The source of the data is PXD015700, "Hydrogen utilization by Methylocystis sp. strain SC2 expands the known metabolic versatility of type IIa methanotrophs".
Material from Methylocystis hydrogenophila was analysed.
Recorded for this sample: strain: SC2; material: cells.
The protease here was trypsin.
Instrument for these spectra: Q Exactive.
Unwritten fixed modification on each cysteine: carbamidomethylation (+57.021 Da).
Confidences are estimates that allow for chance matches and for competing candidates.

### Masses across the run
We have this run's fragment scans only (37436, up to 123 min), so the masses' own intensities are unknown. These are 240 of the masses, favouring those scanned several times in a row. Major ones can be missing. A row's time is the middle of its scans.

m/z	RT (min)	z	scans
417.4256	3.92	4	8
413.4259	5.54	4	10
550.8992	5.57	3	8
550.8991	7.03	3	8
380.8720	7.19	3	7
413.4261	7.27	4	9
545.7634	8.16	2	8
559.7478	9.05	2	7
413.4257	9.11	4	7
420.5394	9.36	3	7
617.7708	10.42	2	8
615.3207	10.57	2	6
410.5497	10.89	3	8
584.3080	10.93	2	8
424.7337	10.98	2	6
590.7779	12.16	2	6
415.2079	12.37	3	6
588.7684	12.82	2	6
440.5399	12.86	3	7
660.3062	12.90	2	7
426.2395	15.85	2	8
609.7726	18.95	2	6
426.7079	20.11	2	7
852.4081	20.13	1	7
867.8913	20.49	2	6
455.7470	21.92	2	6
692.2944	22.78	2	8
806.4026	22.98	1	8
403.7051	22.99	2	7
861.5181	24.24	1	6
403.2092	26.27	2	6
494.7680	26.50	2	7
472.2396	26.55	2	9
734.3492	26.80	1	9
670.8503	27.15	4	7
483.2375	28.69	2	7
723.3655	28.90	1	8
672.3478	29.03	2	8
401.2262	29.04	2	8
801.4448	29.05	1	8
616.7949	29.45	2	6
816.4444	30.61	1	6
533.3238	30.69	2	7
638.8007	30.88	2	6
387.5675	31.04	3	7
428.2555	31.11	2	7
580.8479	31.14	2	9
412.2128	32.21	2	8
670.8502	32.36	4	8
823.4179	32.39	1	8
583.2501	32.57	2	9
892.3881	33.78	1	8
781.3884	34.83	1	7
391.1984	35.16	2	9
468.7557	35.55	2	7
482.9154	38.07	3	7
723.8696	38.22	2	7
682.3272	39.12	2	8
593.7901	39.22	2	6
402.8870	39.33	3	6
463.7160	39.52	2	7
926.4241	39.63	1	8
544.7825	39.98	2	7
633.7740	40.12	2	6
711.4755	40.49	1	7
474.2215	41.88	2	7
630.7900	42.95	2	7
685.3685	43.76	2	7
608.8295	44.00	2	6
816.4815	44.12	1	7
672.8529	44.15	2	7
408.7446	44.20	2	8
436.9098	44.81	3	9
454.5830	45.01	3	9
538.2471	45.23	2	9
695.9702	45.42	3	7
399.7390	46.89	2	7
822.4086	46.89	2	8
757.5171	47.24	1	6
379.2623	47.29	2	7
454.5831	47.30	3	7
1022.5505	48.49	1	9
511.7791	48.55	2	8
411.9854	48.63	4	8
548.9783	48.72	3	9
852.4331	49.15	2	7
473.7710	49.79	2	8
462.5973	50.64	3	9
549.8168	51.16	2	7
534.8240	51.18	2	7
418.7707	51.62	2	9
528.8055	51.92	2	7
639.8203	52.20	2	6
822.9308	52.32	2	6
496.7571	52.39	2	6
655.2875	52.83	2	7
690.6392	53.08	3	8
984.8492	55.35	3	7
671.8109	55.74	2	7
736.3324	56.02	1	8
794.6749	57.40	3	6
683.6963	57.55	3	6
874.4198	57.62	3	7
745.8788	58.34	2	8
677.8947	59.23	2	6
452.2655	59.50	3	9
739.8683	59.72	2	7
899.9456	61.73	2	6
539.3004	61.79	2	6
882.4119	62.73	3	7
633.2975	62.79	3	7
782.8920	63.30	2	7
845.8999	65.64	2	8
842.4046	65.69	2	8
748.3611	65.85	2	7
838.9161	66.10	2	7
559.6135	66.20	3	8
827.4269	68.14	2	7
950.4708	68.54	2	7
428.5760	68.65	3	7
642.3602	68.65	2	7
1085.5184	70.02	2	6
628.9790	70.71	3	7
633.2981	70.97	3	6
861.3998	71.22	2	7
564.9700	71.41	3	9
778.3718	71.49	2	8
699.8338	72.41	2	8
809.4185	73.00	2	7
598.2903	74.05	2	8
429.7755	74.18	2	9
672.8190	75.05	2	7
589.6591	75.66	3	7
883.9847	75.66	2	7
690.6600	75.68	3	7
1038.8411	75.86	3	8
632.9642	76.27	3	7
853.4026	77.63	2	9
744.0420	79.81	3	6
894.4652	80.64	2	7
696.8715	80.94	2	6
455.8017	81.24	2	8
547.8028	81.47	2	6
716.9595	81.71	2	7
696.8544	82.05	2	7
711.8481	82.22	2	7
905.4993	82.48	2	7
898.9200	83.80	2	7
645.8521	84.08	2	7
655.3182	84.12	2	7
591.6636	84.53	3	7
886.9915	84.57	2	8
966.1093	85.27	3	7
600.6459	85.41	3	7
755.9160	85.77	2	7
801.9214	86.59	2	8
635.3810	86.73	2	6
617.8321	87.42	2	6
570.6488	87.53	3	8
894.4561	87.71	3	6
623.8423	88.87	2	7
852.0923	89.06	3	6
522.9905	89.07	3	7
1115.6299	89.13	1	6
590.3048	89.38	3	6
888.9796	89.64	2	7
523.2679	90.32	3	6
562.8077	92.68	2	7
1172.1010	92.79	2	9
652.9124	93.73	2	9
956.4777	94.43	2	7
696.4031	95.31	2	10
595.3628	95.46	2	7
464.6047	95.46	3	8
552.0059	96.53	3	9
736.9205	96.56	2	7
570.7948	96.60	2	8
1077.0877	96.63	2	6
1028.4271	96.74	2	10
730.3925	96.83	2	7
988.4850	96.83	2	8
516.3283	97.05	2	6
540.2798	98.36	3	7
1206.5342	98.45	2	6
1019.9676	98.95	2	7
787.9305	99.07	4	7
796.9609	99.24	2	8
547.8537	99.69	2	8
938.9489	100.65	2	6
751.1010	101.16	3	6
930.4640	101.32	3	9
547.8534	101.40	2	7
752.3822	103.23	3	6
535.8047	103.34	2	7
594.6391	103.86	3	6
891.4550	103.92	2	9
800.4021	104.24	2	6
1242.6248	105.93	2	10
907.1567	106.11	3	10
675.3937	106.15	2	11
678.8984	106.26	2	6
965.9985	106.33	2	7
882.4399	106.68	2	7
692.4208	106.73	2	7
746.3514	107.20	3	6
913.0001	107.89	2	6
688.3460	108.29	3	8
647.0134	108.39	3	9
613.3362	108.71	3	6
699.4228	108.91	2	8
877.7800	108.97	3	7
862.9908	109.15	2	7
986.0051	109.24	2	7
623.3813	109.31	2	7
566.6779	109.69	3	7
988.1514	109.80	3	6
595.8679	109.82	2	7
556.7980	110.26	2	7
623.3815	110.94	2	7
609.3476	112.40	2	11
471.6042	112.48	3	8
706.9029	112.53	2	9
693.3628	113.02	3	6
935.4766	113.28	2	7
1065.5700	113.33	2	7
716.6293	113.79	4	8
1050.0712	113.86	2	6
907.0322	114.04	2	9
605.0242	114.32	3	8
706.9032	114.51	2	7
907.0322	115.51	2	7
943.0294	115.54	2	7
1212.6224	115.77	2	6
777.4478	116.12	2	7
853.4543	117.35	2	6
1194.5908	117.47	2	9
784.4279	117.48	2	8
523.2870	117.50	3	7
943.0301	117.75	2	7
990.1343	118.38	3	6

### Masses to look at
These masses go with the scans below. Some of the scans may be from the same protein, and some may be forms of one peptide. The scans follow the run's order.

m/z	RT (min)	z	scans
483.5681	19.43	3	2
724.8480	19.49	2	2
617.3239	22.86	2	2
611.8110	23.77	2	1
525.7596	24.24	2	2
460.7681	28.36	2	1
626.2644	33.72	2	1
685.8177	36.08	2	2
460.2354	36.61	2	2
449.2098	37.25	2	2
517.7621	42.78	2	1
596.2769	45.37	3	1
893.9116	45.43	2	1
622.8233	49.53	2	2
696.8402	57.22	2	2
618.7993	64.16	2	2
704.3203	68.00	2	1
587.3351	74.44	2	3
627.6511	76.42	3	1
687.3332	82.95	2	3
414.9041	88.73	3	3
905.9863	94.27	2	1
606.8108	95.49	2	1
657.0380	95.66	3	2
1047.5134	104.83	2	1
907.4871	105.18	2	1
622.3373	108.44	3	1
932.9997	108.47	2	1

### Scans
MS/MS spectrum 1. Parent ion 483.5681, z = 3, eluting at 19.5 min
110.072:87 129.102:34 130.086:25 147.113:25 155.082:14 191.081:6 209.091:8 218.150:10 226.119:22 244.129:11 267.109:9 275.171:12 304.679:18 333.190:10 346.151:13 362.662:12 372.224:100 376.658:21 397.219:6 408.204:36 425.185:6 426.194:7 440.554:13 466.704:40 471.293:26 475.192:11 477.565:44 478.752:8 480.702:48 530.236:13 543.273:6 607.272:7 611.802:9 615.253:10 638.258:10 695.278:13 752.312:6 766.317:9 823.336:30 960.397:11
Peaks accounted for: y1 +K at 147.11 | y2 +A at 218.15 | y3 +G at 275.17 | y4 +P at 372.22 | y5 +V at 471.29 | y6^2 +H at 304.68 | y7^2 +G at 333.19 | y9^2 +GA at 397.22 | y10^2 +Y at 478.75 | y11^2 +E at 543.27 | y12^2 +H at 611.80 | y12^3 at 408.20 | y13^3 +P at 440.55 | y1-H2O at 129.10 | y1-NH3 at 130.09 | b2-H2O at 209.09 | b3-H2O at 346.15 | b4-H2O at 475.19 | b5-H2O at 638.26 | b6-H2O at 695.28 | b7-H2O at 766.32 | b8-H2O at 823.34 | b9-H2O at 960.40 | b9-H2O^2 at 480.70 | b10-H2O^2 at 530.24 | b12-H2O^2 at 607.27 | precursor-H2O^3 at 477.57 | int(PG) at 155.08 | int(PGA) at 226.12 | int(HE) at 267.11 | H immonium at 110.07
Putative peptide: EPHEYGAGHVPGAK
Posterior probability: 99%

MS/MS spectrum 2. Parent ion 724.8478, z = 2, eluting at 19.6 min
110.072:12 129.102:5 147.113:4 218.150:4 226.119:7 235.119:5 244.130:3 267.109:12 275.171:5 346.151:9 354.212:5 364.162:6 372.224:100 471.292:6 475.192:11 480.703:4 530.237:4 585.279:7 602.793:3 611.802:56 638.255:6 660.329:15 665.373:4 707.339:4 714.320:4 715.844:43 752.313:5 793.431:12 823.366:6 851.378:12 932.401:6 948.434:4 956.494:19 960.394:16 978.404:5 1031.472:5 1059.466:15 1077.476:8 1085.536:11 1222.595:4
The same neutral mass as scan 1, at another charge and at about the same time. Shared peaks include that scan's y1, y2, y3, y4, y5 and y12^2.
Peaks accounted for: y1 +K at 147.11 | y2 +A at 218.15 | y3 +G at 275.17 | y4 +P at 372.22 | y5 +V at 471.29 | y7 +GH at 665.37 | y9 +GA at 793.43 | y10 +Y at 956.49 | y11 +E at 1085.54 | y12 +H at 1222.60 | y12^2 at 611.80 | y13^2 +P at 660.33 | b3 +EPH at 364.16 | b9 at 978.40 | b10 +V at 1077.48 | y1-H2O at 129.10 | y4-H2O at 354.21 | y12-H2O^2 at 602.79 | b3-H2O at 346.15 | b4-H2O at 475.19 | b5-H2O at 638.26 | b9-H2O at 960.39 | b9-H2O^2 at 480.70 | b10-H2O at 1059.47 | b10-H2O^2 at 530.24 | precursor-H2O^2 at 715.84 | int(PGA) at 226.12 | int(PH) at 235.12 | int(HE) at 267.11 | H immonium at 110.07
Putative peptide: EPHEYGAGHVPGAK
Posterior probability: 99%

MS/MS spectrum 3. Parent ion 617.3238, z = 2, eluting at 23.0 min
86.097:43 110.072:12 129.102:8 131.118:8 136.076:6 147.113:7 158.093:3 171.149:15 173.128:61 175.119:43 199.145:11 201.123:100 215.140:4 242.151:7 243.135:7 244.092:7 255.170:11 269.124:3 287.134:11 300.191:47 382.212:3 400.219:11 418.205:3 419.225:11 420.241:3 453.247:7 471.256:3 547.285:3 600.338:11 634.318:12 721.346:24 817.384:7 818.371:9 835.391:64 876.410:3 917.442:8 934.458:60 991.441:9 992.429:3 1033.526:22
Peaks accounted for: y1 +K at 147.11 | y5 at 419.23 | y6 +Q at 547.29 | y7 +S at 634.32 | y8 +S at 721.35 | y9 +N at 835.39 | y10 +V at 934.46 | y11 +V at 1033.53 | b2 +SL at 201.12 | b3 +V at 300.19 | b6 +VNS at 600.34 | y1-H2O at 129.10 | y9-H2O at 817.38 | y9-NH3 at 818.37 | a2 at 173.13 | int(VV-CO) at 171.15 | int(VV) at 199.15 | int(VVNS) at 400.22 | L/I immonium at 86.10
Putative peptide: SLVVNSSQGGGTK
Posterior probability: 99%

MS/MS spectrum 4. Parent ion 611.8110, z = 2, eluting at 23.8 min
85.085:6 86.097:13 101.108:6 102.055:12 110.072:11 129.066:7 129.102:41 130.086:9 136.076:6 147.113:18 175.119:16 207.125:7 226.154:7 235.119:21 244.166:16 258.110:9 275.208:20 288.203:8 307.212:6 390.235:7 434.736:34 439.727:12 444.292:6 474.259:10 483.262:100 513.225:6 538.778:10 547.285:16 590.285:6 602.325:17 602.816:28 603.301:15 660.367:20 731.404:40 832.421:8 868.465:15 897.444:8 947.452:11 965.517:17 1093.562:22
Peaks accounted for: none
Putative peptide: none found

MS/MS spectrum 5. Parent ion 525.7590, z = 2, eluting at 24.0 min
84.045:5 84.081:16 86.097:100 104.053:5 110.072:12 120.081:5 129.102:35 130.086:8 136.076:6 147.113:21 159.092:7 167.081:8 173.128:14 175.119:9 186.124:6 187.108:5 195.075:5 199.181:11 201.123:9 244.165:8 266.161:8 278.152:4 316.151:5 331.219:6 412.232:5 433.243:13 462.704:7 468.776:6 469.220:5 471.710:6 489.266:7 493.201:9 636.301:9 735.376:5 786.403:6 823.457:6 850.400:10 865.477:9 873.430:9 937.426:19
Peaks accounted for: y1 +K at 147.11 | y5 at 489.27 | y6 +M(ox) at 636.30 | y7 +V at 735.38 | y8 +D at 850.40 | y9 +S at 937.43 | y9^2 at 469.22 | b2 +IS at 201.12 | b3 +D at 316.15 | y1-H2O at 129.10 | y1-NH3 at 130.09 | y8-CH4SO at 786.40 | y9-CH4SO at 873.43 | a2 at 173.13 | K-NH3 immonium at 84.08 | L/I immonium at 86.10 | M immonium at 104.05
Putative peptide: ISDVM(ox)GDVAK
Posterior probability: 99%

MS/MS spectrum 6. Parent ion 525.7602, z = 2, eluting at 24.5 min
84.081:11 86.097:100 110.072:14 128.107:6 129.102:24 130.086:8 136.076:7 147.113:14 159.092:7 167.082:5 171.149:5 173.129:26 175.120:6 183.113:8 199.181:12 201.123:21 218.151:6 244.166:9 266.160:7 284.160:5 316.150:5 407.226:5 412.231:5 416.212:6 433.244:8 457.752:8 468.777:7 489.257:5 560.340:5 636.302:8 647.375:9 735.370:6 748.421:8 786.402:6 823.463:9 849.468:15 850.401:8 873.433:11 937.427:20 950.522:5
Same precursor as scan 5. The peaks in common include that scan's b2, b3, y1, y6, y7, y8 and y9.
Peaks accounted for: y1 +K at 147.11 | y2 +A at 218.15 | y6 at 636.30 | y7 +V at 735.37 | y8 +D at 850.40 | y9 +S at 937.43 | b2 +IS at 201.12 | b3 +D at 316.15 | y1-H2O at 129.10 | y1-NH3 at 130.09 | y8-CH4SO at 786.40 | y9-CH4SO at 873.43 | b2-H2O at 183.11 | a2 at 173.13 | K-NH3 immonium at 84.08 | L/I immonium at 86.10
Putative peptide: ISDVM(ox)GDVAK
Posterior probability: 99%

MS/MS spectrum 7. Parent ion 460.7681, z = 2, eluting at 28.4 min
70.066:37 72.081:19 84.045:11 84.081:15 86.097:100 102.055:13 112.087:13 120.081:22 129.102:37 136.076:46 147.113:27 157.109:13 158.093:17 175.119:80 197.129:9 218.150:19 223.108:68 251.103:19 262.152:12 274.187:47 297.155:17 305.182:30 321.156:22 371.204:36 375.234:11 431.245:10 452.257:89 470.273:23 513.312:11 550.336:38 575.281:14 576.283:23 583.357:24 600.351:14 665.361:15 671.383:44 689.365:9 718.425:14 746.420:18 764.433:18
Peaks accounted for: y1 +R at 175.12 | y4 +VIY at 550.34 | y5 +D at 665.36 | y6 +V at 764.43 | b3 +RVD at 371.20 | b4 +V at 470.27 | b5 +I at 583.36 | b6 +Y at 746.42 | y1-H2O at 157.11 | y1-NH3 at 158.09 | y2-NH3 at 321.16 | a6 at 718.43 | precursor-NH3^2 at 452.26 | V immonium at 72.08 | L/I immonium at 86.10 | R-NH3 immonium at 112.09 | Y immonium at 136.08
Putative peptide: RVDVIYR
Posterior probability: 99%

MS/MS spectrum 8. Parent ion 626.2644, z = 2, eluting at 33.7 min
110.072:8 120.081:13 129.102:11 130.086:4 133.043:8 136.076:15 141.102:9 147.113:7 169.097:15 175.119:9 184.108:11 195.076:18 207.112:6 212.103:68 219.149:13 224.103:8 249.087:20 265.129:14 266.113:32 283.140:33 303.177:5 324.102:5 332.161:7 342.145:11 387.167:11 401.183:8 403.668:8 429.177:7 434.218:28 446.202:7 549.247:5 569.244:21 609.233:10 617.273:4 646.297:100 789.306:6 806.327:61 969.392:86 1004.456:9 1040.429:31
Peaks accounted for: y1 +R at 175.12 | y3 +AG at 303.18 | y4 +M at 434.22 | y5 +D at 549.25 | y6 +P at 646.30 | y7 +C at 806.33 | y7^2 at 403.67 | y8 +Y at 969.39 | y9 +A at 1040.43 | y10^2 +P at 569.24 | b2 +NP at 212.10 | b3 +A at 283.14 | b4 +Y at 446.20 | y7-NH3 at 789.31 | b2-NH3 at 195.08 | b3-H2O at 265.13 | b3-NH3 at 266.11 | b4-NH3 at 429.18 | a2 at 184.11 | int(PA-CO) at 141.10 | int(PA) at 169.10 | int(YC) at 324.10 | int(PAY) at 332.16 | C(cam) immonium at 133.04 | Y immonium at 136.08
Putative peptide: NPAYCPDMAGR
Posterior probability: 99%

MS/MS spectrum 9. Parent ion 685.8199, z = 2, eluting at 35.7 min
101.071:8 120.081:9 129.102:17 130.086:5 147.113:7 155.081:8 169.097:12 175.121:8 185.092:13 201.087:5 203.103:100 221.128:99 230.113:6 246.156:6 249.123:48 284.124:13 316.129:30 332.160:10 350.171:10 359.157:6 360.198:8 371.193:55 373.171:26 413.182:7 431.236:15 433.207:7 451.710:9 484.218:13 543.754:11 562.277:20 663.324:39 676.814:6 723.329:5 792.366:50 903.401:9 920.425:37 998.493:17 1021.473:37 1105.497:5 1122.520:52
Peaks accounted for: y1 +R at 175.12 | y2 +A at 246.16 | y3 +N at 360.20 | y4 +A at 431.24 | y5 +M at 562.28 | y6 +T at 663.32 | y7 +E at 792.37 | y8 +Q at 920.43 | y9 +T at 1021.47 | y10 +T at 1122.52 | b2 +TF at 249.12 | b3 +T at 350.17 | y8-NH3 at 903.40 | y8-H2O^2 at 451.71 | y10-NH3 at 1105.50 | b4-H2O at 433.21 | a2 at 221.13 | precursor-H2O^2 at 676.81 | int(TT-H2O) at 185.09 | int(TT) at 203.10 | int(TQ) at 230.11 | int(TQE) at 359.16 | Q immonium at 101.07 | F immonium at 120.08
Putative peptide: TFTTQETMANAR
Posterior probability: 99%

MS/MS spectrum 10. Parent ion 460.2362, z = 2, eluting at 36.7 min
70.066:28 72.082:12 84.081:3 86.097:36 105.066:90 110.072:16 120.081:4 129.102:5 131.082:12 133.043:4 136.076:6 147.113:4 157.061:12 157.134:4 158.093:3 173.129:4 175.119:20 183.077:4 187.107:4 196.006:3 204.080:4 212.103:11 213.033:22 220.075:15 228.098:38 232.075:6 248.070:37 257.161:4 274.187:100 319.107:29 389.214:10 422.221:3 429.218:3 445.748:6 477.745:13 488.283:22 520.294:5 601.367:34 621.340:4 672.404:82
Peaks accounted for: y1 +R at 175.12 | y2 +V at 274.19 | y3 +D at 389.21 | y4 +V at 488.28 | y5 +I at 601.37 | y6 +A at 672.40 | b2 +SC at 248.07 | b3 +A at 319.11 | y1-NH3 at 158.09 | y2-NH3 at 257.16 | a2 at 220.08 | int(CA-CO) at 204.08 | int(CA) at 232.08 | V immonium at 72.08 | L/I immonium at 86.10 | C(cam) immonium at 133.04
Putative peptide: SCAIVDVR
Posterior probability: 99%

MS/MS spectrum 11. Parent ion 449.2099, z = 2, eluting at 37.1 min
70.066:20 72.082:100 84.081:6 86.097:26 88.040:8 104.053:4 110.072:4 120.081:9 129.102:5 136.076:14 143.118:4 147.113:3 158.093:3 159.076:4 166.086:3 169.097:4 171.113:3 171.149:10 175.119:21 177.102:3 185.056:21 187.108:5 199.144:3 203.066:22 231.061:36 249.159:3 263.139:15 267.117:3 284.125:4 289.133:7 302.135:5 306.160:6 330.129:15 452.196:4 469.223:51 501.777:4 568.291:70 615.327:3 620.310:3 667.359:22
Peaks accounted for: y1 +R at 175.12 | y2 +M at 306.16 | y3 +Y at 469.22 | y4 +V at 568.29 | y5 +V at 667.36 | b2 +DD at 231.06 | b3 +V at 330.13 | y1-NH3 at 158.09 | y2-NH3 at 289.13 | y3-NH3 at 452.20 | a1 at 88.04 | a2 at 203.07 | a3 at 302.14 | int(VV-CO) at 171.15 | int(VV) at 199.14 | int(VY) at 263.14 | V immonium at 72.08 | M immonium at 104.05 | Y immonium at 136.08
Putative peptide: DDVVYMR
Posterior probability: 99%

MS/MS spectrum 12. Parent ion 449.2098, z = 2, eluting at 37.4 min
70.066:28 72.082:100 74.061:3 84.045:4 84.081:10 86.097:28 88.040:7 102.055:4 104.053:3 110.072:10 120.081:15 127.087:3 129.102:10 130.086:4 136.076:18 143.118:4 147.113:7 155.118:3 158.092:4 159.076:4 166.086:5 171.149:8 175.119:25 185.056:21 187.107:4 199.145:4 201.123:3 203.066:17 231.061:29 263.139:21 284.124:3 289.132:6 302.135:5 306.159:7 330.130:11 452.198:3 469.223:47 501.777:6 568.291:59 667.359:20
Same precursor as scan 11 and at about the same time. Recurring here: that scan's b2, b3, y1, y2, y3, y4 and y5.
Peaks accounted for: y1 +R at 175.12 | y2 +M at 306.16 | y3 +Y at 469.22 | y4 +V at 568.29 | y5 +V at 667.36 | b2 +DD at 231.06 | b3 +V at 330.13 | y1-NH3 at 158.09 | y2-NH3 at 289.13 | y3-NH3 at 452.20 | a1 at 88.04 | a2 at 203.07 | a3 at 302.14 | int(VV-CO) at 171.15 | int(VV) at 199.15 | int(VY) at 263.14 | V immonium at 72.08 | M immonium at 104.05 | Y immonium at 136.08
Putative peptide: DDVVYMR
Posterior probability: 99%

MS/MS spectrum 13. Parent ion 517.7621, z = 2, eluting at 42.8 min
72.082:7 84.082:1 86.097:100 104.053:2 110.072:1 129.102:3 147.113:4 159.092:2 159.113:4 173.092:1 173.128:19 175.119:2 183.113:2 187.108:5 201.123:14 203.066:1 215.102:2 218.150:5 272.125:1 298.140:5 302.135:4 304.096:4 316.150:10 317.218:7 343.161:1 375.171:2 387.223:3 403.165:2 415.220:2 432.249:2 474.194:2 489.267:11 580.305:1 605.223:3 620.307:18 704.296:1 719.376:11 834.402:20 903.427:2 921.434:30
Against scan 5, this peptide measures about 15.99 Da lighter. Shared peaks include that scan's b2, b3, y1 and y5. Moved by the same mass: scan 5's y6 to 620.31, y7 to 719.38, y8 to 834.40, y9 to 921.43.
Peaks accounted for: y1 +K at 147.11 | y2 +A at 218.15 | y3 +V at 317.22 | y4 +D at 432.25 | y5 +G at 489.27 | y6 +M at 620.31 | y7 +V at 719.38 | y8 +D at 834.40 | y9 +S at 921.43 | b2 +IS at 201.12 | b3 +D at 316.15 | b4 +V at 415.22 | y1-H2O at 129.10 | y9-H2O at 903.43 | b2-H2O at 183.11 | b3-H2O at 298.14 | a2 at 173.13 | a4 at 387.22 | int(DV-CO) at 187.11 | int(SD) at 203.07 | int(DV) at 215.10 | int(GDV) at 272.13 | int(SDV) at 302.14 | int(MGD) at 304.10 | int(GDVA) at 343.16 | int(DVMG) at 403.17 | V immonium at 72.08 | K-NH3 immonium at 84.08 | L/I immonium at 86.10 | M immonium at 104.05
Putative peptide: ISDVMGDVAK
Posterior probability: 99%

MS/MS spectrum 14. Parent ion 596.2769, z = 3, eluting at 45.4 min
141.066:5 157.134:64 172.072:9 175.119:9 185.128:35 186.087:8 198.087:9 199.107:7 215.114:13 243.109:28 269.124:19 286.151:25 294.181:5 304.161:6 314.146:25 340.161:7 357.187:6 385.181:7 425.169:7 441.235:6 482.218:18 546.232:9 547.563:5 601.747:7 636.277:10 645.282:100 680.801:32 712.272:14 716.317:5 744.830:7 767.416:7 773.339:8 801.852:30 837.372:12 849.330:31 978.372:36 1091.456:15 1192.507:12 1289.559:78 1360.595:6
Peaks accounted for: y1 +R at 175.12 | y3 +FC at 482.22 | y5 +DD at 712.27 | y6 +H at 849.33 | y6^2 at 425.17 | y7 +E at 978.37 | y8 +I at 1091.46 | y8^2 at 546.23 | y9 +T at 1192.51 | y10 +P at 1289.56 | y10^2 at 645.28 | y11 +A at 1360.60 | y11^2 at 680.80 | y12^2 +A at 716.32 | y13^2 +G at 744.83 | y14^2 +G at 773.34 | y15^2 +G at 801.85 | y16^2 +A at 837.37 | b2 +LA at 185.13 | y10-H2O^2 at 636.28 | a2 at 157.13 | int(GGG) at 172.07 | int(AGG) at 186.09 | int(PT) at 199.11 | int(AGGG) at 243.11 | int(PTIE) at 441.24
Putative peptide: LAGGGAAPTIEHDDFCR
Posterior probability: 99%

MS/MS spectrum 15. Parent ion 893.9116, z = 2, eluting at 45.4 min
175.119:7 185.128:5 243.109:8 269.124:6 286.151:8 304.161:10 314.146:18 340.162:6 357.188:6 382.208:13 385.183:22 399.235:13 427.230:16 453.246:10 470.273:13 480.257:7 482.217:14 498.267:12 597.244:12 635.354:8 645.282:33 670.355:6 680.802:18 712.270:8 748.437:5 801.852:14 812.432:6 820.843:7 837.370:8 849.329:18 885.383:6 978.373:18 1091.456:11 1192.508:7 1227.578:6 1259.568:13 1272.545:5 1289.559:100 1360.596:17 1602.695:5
Same neutral mass as scan 14, at another charge and at about the same time. Shared peaks include that scan's y8, y9, y10, y10^2, y11, y11^2, y15^2 and y16^2.
Peaks accounted for: y1 +R at 175.12 | y3 +FC at 482.22 | y4 +D at 597.24 | y5 +D at 712.27 | y6 +H at 849.33 | y7 +E at 978.37 | y8 +I at 1091.46 | y9 +T at 1192.51 | y10 +P at 1289.56 | y10^2 at 645.28 | y11 +A at 1360.60 | y11^2 at 680.80 | y15 at 1602.70 | y15^2 at 801.85 | y16^2 +A at 837.37 | b2 +LA at 185.13 | b6 at 427.23 | b7 +A at 498.27 | b7-H2O at 480.26 | a6 at 399.24 | a7 at 470.27 | int(AGGG) at 243.11
Putative peptide: LAGGGAAPTIEHDDFCR
Posterior probability: 99%

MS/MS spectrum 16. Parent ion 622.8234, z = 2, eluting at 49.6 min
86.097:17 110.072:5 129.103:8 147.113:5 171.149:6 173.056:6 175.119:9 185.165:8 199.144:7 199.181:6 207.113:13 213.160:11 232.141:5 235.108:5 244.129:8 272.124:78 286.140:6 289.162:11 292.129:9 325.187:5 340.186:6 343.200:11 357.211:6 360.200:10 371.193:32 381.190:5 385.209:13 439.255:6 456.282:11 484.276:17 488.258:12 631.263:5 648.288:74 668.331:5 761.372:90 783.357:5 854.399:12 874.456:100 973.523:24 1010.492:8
Peaks accounted for: y1 +R at 175.12 | y2 +G at 232.14 | y3 +G at 289.16 | y4 +A at 360.20 | y5 +Q at 488.26 | y6 +C at 648.29 | y7 +I at 761.37 | y7^2 at 381.19 | y8 +L at 874.46 | y9 +V at 973.52 | b2 +GD at 173.06 | b3 +V at 272.12 | b4 +V at 371.19 | b5 +L at 484.28 | y6-NH3 at 631.26 | a3 at 244.13 | a4 at 343.20 | a5 at 456.28 | int(VV-CO) at 171.15 | int(VL-CO) at 185.17 | int(VV) at 199.14 | int(VL) at 213.16 | L/I immonium at 86.10
Putative peptide: GDVVLICQAGGR
Posterior probability: 99%

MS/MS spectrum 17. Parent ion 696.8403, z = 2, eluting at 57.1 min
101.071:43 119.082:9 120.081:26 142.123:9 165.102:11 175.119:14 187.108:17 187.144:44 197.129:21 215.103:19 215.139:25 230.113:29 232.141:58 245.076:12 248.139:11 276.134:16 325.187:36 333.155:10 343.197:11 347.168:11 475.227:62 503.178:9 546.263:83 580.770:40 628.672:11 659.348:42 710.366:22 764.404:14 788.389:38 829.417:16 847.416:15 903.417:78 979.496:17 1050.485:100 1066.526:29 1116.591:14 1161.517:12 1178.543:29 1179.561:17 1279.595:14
Peaks accounted for: y1 +R at 175.12 | y2 +G at 232.14 | y3 +D at 347.17 | y5 +GA at 475.23 | y6 +A at 546.26 | y7 +L at 659.35 | y8 +E at 788.39 | y9 +D at 903.42 | y10 +F at 1050.49 | y11 +Q at 1178.54 | y12 +T at 1279.60 | b2 +IT at 215.14 | b3 +Q at 343.20 | b7 at 847.42 | y11-NH3 at 1161.52 | y11-H2O^2 at 580.77 | b2-H2O at 197.13 | b3-H2O at 325.19 | b7-H2O at 829.42 | a2 at 187.14 | int(TQ) at 230.11 | int(DE) at 245.08 | int(QF-CO) at 248.14 | int(QF) at 276.13 | Q immonium at 101.07 | F immonium at 120.08
Putative peptide: ITQFDELAGADGR
Posterior probability: 99%

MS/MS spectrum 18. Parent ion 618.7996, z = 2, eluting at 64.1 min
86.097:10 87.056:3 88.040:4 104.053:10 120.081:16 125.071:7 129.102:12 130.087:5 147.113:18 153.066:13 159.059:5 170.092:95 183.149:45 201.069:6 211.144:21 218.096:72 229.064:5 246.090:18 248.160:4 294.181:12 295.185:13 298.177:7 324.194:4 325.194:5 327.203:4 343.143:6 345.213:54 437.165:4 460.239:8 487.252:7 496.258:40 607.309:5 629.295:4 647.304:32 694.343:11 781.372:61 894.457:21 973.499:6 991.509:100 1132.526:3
Peaks accounted for: y1 +K at 147.11 | y2 +T at 248.16 | y3 +P at 345.21 | y4 +D at 460.24 | y5 +F at 607.31 | y6 +S at 694.34 | y7 +S at 781.37 | y8 +L at 894.46 | y9 +P at 991.51 | y9^2 at 496.26 | b2 +NM at 246.09 | b3 +P at 343.14 | y1-H2O at 129.10 | y1-NH3 at 130.09 | y3-H2O at 327.20 | y9-H2O at 973.50 | y9-H2O^2 at 487.25 | b2-NH3 at 229.06 | a1 at 87.06 | a2 at 218.10 | int(PL-CO) at 183.15 | int(PL) at 211.14 | int(PLS) at 298.18 | int(SSFD) at 437.17 | int(PLSSFD) at 647.30 | L/I immonium at 86.10 | D immonium at 88.04 | M immonium at 104.05 | F immonium at 120.08
Putative peptide: NMPLSSFDPTK
Posterior probability: 99%

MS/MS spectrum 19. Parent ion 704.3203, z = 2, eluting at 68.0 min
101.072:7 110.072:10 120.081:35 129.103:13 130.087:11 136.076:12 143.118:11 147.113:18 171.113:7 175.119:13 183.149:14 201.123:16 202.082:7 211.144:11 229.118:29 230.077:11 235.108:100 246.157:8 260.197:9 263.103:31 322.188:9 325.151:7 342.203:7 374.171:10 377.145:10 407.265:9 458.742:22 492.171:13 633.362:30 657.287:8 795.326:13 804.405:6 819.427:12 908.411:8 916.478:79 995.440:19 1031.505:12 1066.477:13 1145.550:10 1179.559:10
Peaks accounted for: y1 +K at 147.11 | y2 +I at 260.20 | y3 +F at 407.27 | y5 +PE at 633.36 | y7 +DA at 819.43 | y8 +P at 916.48 | y8^2 at 458.74 | y9 +D at 1031.51 | y10 +N at 1145.55 | b2 +DF at 263.10 | b3 +N at 377.15 | b4 +D at 492.17 | y1-H2O at 129.10 | y1-NH3 at 130.09 | a2 at 235.11 | int(ND-CO) at 202.08 | int(ND) at 230.08 | int(PEF) at 374.17 | int(PDAPEF) at 657.29 | F immonium at 120.08
Putative peptide: DFNDPDAPEFIK
Posterior probability: 90%
Probably co-isolated: VELASLNEDDFR, 2+, precursor 704.34. Ions: y1 at 175.12 | b2 at 229.12 | y2 at 322.19 | b3 at 342.20 | y6 at 795.33 | y7 at 908.41 | y8 at 995.44 | y9 at 1066.48 | y10 at 1179.56

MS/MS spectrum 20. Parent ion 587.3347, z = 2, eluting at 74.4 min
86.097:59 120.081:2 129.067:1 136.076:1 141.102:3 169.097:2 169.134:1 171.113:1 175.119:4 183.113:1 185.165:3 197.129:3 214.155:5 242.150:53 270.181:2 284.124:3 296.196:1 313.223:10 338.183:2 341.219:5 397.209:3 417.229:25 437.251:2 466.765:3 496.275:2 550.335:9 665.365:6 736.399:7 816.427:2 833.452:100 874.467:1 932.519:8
Peaks accounted for: y1 +R at 175.12 | y2 +Y at 338.18 | y3 +V at 437.25 | y4 +I at 550.34 | y5 +D at 665.37 | y6 +A at 736.40 | y7 +P at 833.45 | y7^2 at 417.23 | y8 +V at 932.52 | y8^2 at 466.77 | b2 +AG at 129.07 | b3 +I at 242.15 | b4 +V at 341.22 | y7-NH3 at 816.43 | a3 at 214.16 | a4 at 313.22 | int(PA-CO) at 141.10 | int(PA) at 169.10 | int(VP-CO) at 169.13 | int(GI) at 171.11 | int(VP) at 197.13 | int(GIV) at 270.18 | int(PAD) at 284.12 | int(PADI) at 397.21 | int(PADIV) at 496.28 | L/I immonium at 86.10 | Y immonium at 136.08
Putative peptide: AGIVPADIVYR
Posterior probability: 99%

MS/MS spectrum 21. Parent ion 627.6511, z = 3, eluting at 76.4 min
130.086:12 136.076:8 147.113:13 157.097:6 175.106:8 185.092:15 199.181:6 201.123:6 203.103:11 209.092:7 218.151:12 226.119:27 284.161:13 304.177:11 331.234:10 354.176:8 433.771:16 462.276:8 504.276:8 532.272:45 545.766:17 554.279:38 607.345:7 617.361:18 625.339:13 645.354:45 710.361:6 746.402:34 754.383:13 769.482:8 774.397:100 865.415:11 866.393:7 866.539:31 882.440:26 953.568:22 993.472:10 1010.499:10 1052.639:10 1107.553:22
Peaks accounted for: y1 +K at 147.11 | y2 +A at 218.15 | y3 +L at 331.23 | y4 +M at 462.28 | y5 +Y at 625.34 | y6 +E at 754.38 | y7 +Q at 882.44 | y8 +Q at 1010.50 | y9 +P at 1107.55 | y9^2 at 554.28 | b2 +RF at 304.18 | b4 +PM at 532.27 | b5 +L at 645.35 | b6 +E at 774.40 | y1-NH3 at 130.09 | y2-NH3 at 201.12 | y7-NH3 at 865.42 | y8-NH3 at 993.47 | y9-NH3^2 at 545.77 | a4 at 504.28 | a5 at 617.36 | a6 at 746.40 | int(PQ) at 226.12 | int(PQQ) at 354.18 | Y immonium at 136.08
Putative peptide: RFPMLEPQQEYMLAK
Posterior probability: 99%

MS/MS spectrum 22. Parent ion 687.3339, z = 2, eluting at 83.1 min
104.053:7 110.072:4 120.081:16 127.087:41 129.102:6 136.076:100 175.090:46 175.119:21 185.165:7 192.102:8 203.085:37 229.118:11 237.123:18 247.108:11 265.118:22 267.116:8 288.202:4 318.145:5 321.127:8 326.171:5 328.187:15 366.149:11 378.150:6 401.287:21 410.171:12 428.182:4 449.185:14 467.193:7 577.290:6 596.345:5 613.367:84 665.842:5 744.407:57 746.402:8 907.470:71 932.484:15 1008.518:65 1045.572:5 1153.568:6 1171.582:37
Peaks accounted for: y1 +R at 175.12 | y2 +I at 288.20 | y3 +I at 401.29 | y5 +PD at 613.37 | y6 +M at 744.41 | y7 +Y at 907.47 | y8 +T at 1008.52 | y9 +Y at 1171.58 | b2 +AM at 203.09 | b3 +Y at 366.15 | b4 +T at 467.19 | y5-NH3 at 596.35 | y9-H2O at 1153.57 | y9-H2O^2 at 577.29 | b4-H2O at 449.19 | a2 at 175.09 | int(DI) at 229.12 | int(YT-CO) at 237.12 | int(YT-H2O) at 247.11 | int(YT) at 265.12 | int(PDI) at 326.17 | int(YTY-H2O) at 410.17 | int(YTY) at 428.18 | M immonium at 104.05 | Y immonium at 136.08
Putative peptide: AMYTYMPDIIR
Posterior probability: 99%

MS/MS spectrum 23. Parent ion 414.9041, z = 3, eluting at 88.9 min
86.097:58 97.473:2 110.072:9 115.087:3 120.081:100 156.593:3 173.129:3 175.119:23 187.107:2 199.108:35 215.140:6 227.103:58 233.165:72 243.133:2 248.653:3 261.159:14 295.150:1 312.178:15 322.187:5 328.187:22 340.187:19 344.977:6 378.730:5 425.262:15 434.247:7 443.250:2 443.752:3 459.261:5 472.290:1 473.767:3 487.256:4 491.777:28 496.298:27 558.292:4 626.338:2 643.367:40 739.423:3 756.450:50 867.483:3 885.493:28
Peaks accounted for: y1 +R at 175.12 | y2 +H at 312.18 | y2^2 at 156.59 | y3 +L at 425.26 | y4 +A at 496.30 | y4^2 at 248.65 | y5 +F at 643.37 | y5^2 at 322.19 | y6 +L at 756.45 | y6^2 at 378.73 | y7 +E at 885.49 | y7^2 at 443.25 | y8^2 +P at 491.78 | y8^3 at 328.19 | b2 +LF at 261.16 | b4 +PE at 487.26 | y2-NH3 at 295.15 | y5-NH3 at 626.34 | y6-NH3 at 739.42 | y7-H2O at 867.48 | y7-H2O^2 at 434.25 | a2 at 233.17 | a4 at 459.26 | int(PE-CO) at 199.11 | int(EL-CO) at 215.14 | int(PE) at 227.10 | int(EL) at 243.13 | int(PEL) at 340.19 | int(PELFA) at 558.29 | L/I immonium at 86.10 | H immonium at 110.07 | F immonium at 120.08
Putative peptide: LFPELFALHR
Posterior probability: 99%

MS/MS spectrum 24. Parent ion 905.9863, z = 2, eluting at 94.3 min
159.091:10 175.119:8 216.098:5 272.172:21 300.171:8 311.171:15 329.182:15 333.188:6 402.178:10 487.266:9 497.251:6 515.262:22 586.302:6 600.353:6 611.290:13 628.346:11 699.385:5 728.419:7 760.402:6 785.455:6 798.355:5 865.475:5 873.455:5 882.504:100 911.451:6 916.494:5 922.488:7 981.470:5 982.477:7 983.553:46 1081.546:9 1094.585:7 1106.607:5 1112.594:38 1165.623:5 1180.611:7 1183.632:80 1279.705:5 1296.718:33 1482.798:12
Peaks accounted for: y1 +R at 175.12 | y3 +AS at 333.19 | y7 at 785.46 | y8 +P at 882.50 | y9 +T at 983.55 | y10 +E at 1112.59 | y11 +A at 1183.63 | y12 +L at 1296.72 | y13 +W at 1482.80 | b3 +LSQ at 329.18 | b4 +W at 515.26 | b5 +L at 628.35 | b6 +A at 699.39 | y8-NH3 at 865.48 | y10-H2O at 1094.59 | y11-H2O at 1165.62 | b3-H2O at 311.17 | b4-H2O at 497.25 | a4 at 487.27 | a5 at 600.35 | int(SQ) at 216.10 | int(WL) at 300.17 | int(SQW) at 402.18 | W immonium at 159.09
Putative peptide: LSQWLAETPPELLASR
Posterior probability: 99%

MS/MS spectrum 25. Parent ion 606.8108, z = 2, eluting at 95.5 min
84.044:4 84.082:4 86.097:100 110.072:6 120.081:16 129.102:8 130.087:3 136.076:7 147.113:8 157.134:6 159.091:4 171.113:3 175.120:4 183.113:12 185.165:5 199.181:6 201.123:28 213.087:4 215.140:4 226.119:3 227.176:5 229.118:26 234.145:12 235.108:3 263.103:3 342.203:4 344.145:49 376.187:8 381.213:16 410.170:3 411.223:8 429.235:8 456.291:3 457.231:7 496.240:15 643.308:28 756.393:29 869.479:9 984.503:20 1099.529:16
Peaks accounted for: y1 +K at 147.11 | y2 +S at 234.15 | y3 +F at 381.21 | y4 +D at 496.24 | y5 +F at 643.31 | y6 +L at 756.39 | y7 +L at 869.48 | y8 +D at 984.50 | y9 +D at 1099.53 | b2 +LD at 229.12 | b3 +D at 344.15 | b4 +L at 457.23 | y1-H2O at 129.10 | y1-NH3 at 130.09 | a2 at 201.12 | a4 at 429.24 | int(LL-CO) at 199.18 | int(LL) at 227.18 | int(FS) at 235.11 | int(FD) at 263.10 | int(DLL) at 342.20 | int(LFD) at 376.19 | int(FDF) at 410.17 | K-NH3 immonium at 84.08 | L/I immonium at 86.10 | F immonium at 120.08
Putative peptide: LDDLLFDFSK
Posterior probability: 99%

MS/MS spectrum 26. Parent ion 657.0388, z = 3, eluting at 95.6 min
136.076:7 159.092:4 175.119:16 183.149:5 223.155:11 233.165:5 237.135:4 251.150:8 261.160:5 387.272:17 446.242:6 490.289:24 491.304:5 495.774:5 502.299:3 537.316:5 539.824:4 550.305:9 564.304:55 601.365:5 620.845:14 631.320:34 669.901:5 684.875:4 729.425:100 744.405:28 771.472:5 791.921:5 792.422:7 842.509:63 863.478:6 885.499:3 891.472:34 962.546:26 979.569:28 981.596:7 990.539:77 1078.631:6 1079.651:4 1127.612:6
Peaks accounted for: y1 +R at 175.12 | y3 +IV at 387.27 | y4 +D at 502.30 | y5 +V at 601.37 | y7 +AG at 729.43 | y8 +I at 842.51 | y9 +H at 979.57 | y9^2 at 490.29 | y10 +V at 1078.63 | y10^2 at 539.82 | b7 at 891.47 | b7^2 at 446.24 | b8 +V at 990.54 | b8^2 at 495.77 | b9^2 +H at 564.30 | b10^2 +I at 620.85 | b12^2 +AG at 684.88 | b14^2 +VD at 791.92 | y9-NH3 at 962.55 | a7 at 863.48 | int(HI-CO) at 223.16 | int(VH) at 237.14 | int(HI) at 251.15 | Y immonium at 136.08 | b14^2 isotope at 792.42
Putative peptide: RVPFDIYVHIAGVDIVR
Posterior probability: 99%

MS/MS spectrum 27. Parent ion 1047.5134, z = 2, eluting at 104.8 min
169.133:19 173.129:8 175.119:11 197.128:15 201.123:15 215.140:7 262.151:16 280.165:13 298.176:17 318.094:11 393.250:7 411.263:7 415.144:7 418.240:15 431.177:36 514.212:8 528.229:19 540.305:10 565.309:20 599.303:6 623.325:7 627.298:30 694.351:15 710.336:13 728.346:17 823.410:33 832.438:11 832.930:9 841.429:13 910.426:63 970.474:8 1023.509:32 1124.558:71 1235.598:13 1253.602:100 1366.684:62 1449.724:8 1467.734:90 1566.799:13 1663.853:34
Peaks accounted for: y1 +R at 175.12 | y2 +S at 262.15 | y4 +GV at 418.24 | y5 +F at 565.31 | y6 +E at 694.35 | y8 +SE at 910.43 | y9 +L at 1023.51 | y10 +T at 1124.56 | y11 +E at 1253.60 | y12 +L at 1366.68 | y13 +T at 1467.73 | y14 +V at 1566.80 | y15 +P at 1663.85 | y15^2 at 832.44 | b2 +LS at 201.12 | b4 +DD at 431.18 | b5 +P at 528.23 | b6 +V at 627.30 | b7 +T at 728.35 | b8 +L at 841.43 | b9 +E at 970.47 | y11-H2O at 1235.60 | y13-H2O at 1449.72 | b7-H2O at 710.34 | a2 at 173.13 | a6 at 599.30 | int(PV-CO) at 169.13 | int(PV) at 197.13 | int(TL) at 215.14 | int(PVT-H2O) at 280.17 | int(PVT) at 298.18 | int(SDD) at 318.09 | int(PVTL) at 411.26 | int(SDDP) at 415.14 | int(PVTLE) at 540.31
Putative peptide: LSDDPVTLETLSEEFGVSR
Posterior probability: 99%

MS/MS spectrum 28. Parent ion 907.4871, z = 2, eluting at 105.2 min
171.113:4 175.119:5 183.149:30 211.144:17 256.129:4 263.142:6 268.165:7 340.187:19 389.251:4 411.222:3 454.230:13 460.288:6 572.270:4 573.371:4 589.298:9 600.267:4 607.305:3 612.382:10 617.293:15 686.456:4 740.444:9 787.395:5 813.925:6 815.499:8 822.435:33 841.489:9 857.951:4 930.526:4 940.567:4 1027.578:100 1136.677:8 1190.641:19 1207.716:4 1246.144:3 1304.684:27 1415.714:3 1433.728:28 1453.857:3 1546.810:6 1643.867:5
Peaks accounted for: y1 +R at 175.12 | y3 +TL at 389.25 | y4 +A at 460.29 | y5 +L at 573.37 | y6 +L at 686.46 | y7 +E at 815.50 | y8 +D at 930.53 | y9 +P at 1027.58 | y10 +Y at 1190.64 | y11 +N at 1304.68 | y12 +E at 1433.73 | y13 +I at 1546.81 | y14 +P at 1643.87 | y14^2 at 822.44 | y15^2 +A at 857.95 | b2 +VA at 171.11 | b3 +P at 268.17 | b7 at 787.40 | y12-H2O at 1415.71 | y14-NH3^2 at 813.93 | b6-NH3 at 607.31 | int(PI-CO) at 183.15 | int(PI) at 211.14 | int(PIE) at 340.19 | int(APIE) at 411.22 | int(PIEN) at 454.23 | int(PIENY) at 617.29
Putative peptide: VAPIENYPDELLATLR
Posterior probability: 99%

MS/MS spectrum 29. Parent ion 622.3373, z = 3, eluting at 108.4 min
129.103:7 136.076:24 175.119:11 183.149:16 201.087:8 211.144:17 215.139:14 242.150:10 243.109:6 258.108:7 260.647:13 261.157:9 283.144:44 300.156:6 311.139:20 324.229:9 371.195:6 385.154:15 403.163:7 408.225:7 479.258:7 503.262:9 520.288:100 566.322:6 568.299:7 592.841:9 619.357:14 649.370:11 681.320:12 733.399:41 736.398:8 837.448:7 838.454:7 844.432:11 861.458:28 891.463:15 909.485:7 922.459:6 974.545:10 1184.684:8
Peaks accounted for: y1 +R at 175.12 | y4 +PTF at 520.29 | y4^2 at 260.65 | y5 +V at 619.36 | y6 +N at 733.40 | y7 +Q at 861.46 | y8 +L at 974.55 | y10 +PL at 1184.68 | y10^2 at 592.84 | b2 +FY at 311.14 | b6 at 681.32 | b8 +PL at 891.46 | y4-NH3 at 503.26 | y7-NH3 at 844.43 | y8-NH3^2 at 479.26 | a2 at 283.14 | int(PL-CO) at 183.15 | int(EA) at 201.09 | int(PL) at 211.14 | int(LQ) at 242.15 | int(QN) at 243.11 | int(GEA) at 258.11 | int(LGE) at 300.16 | int(PLL) at 324.23 | int(LGEA) at 371.20 | Y immonium at 136.08
Putative peptide: FYLGEAPLLQNVPTFR
Posterior probability: 99%

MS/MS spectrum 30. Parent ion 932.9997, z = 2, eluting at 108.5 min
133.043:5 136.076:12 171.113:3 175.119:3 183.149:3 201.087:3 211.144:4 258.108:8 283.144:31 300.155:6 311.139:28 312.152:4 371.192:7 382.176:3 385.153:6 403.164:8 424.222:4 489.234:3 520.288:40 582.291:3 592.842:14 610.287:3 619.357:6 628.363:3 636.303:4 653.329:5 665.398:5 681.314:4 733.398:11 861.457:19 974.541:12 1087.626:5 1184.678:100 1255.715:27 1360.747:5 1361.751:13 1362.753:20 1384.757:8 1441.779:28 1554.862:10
Same neutral mass as scan 29, at another charge and at about the same time. The peaks in common include that scan's y1, y4, y5, y6, y7, y8, y10 and y10^2.
Peaks accounted for: y1 +R at 175.12 | y4 +PTF at 520.29 | y5 +V at 619.36 | y6 +N at 733.40 | y7 +Q at 861.46 | y8 +L at 974.54 | y9 +L at 1087.63 | y10 +P at 1184.68 | y10^2 at 592.84 | y11 +A at 1255.72 | y11^2 at 628.36 | y12 +E at 1384.76 | y13 +G at 1441.78 | y14 +L at 1554.86 | b2 +FY at 311.14 | b3 +L at 424.22 | b5 +GE at 610.29 | a2 at 283.14 | a5 at 582.29 | int(LG) at 171.11 | int(PL-CO) at 183.15 | int(EA) at 201.09 | int(PL) at 211.14 | int(GEA) at 258.11 | int(LGE) at 300.16 | int(LGEA) at 371.19 | int(PLLQNV) at 665.40 | Y immonium at 136.08
Putative peptide: FYLGEAPLLQNVPTFR
Posterior probability: 99%

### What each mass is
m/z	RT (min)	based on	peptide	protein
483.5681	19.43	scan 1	EPHEYGAGHVPGAK	Rhodanese-like domain-containing protein (A0A3G8M7Q5)
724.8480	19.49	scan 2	EPHEYGAGHVPGAK	Rhodanese-like domain-containing protein (A0A3G8M7Q5)
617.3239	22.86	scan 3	SLVVNSSQGGGTK	Circularly permuted type 2 ATP-grasp protein (A0ABX6EI33)
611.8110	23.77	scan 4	unknown	-
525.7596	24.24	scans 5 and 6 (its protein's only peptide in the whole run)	ISDVM(ox)GDVAK	tatA (rests on one peptide)
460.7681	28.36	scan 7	RVDVIYR	Circularly permuted type 2 ATP-grasp protein (A0ABX6EI33)
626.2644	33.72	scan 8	NPAYCPDMAGR	Circularly permuted type 2 ATP-grasp protein (A0ABX6EI33)
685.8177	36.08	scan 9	TFTTQETMANAR	pgi
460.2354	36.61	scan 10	SCAIVDVR	Rhodanese-like domain-containing protein (A0A3G8M7Q5)
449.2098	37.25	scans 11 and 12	DDVVYMR	Circularly permuted type 2 ATP-grasp protein (A0ABX6EI33)
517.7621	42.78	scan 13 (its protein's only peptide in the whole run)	ISDVMGDVAK	tatA (rests on one peptide)
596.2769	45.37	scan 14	LAGGGAAPTIEHDDFCR	Rhodanese-like domain-containing protein (A0A3G8M7Q5)
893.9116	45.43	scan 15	LAGGGAAPTIEHDDFCR	Rhodanese-like domain-containing protein (A0A3G8M7Q5)
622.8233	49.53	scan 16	GDVVLICQAGGR	Rhodanese-like domain-containing protein (A0A3G8M7Q5)
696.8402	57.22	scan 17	ITQFDELAGADGR	Circularly permuted type 2 ATP-grasp protein (A0ABX6EI33)
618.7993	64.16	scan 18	NMPLSSFDPTK	Rhodanese-like domain-containing protein (A0A3G8M7Q5)
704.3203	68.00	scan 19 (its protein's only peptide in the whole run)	DFNDPDAPEFIK	rlmE (rests on one peptide)
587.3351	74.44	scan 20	AGIVPADIVYR	Circularly permuted type 2 ATP-grasp protein (A0ABX6EI33)
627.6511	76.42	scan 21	RFPMLEPQQEYMLAK	rpoH
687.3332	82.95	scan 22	AMYTYMPDIIR	a variant or close relative of Circularly permuted type 2 ATP-grasp protein (A0ABX6EI33)
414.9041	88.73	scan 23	LFPELFALHR	Circularly permuted type 2 ATP-grasp protein (A0ABX6EI33)
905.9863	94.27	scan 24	LSQWLAETPPELLASR	Circularly permuted type 2 ATP-grasp protein (A0ABX6EI33)
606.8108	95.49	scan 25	LDDLLFDFSK	pgi
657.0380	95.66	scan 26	RVPFDIYVHIAGVDIVR	Circularly permuted type 2 ATP-grasp protein (A0ABX6EI33)
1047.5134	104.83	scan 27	LSDDPVTLETLSEEFGVSR	rpoH
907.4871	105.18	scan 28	VAPIENYPDELLATLR	Circularly permuted type 2 ATP-grasp protein (A0ABX6EI33)
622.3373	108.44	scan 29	FYLGEAPLLQNVPTFR	Circularly permuted type 2 ATP-grasp protein (A0ABX6EI33)
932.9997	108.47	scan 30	FYLGEAPLLQNVPTFR	Circularly permuted type 2 ATP-grasp protein (A0ABX6EI33)

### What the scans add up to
- Scans 1, 2, 10, 14, 15, 16 and 18: 5 peptides of Rhodanese-like domain-containing protein (EHO51_14260, A0A3G8M7Q5, Methylocystis rosea). These scans cover residues 10-26, 32-64 and 68-79 of its 113 residues.
- Scans 3, 7, 8, 11, 12, 17, 20, 22, 23, 24, 26, 28, 29 and 30: 12 peptides of Circularly permuted type 2 ATP-grasp protein (F7D13_05980, A0ABX6EI33, Methylocystis rosea) or of its close relatives.
- Scans 9 and 25: 2 peptides of Glucose-6-phosphate isomerase (pgi, A0ABX6ED79, Methylocystis rosea). These scans cover residues 42-51 and 206-217 of its 544 residues.
- Scans 21 and 27: 2 peptides of RNA polymerase sigma factor RpoH (rpoH, A0A3G8M1Y4, Methylocystis rosea). These scans cover residues 22-36 and 243-261 of its 295 residues.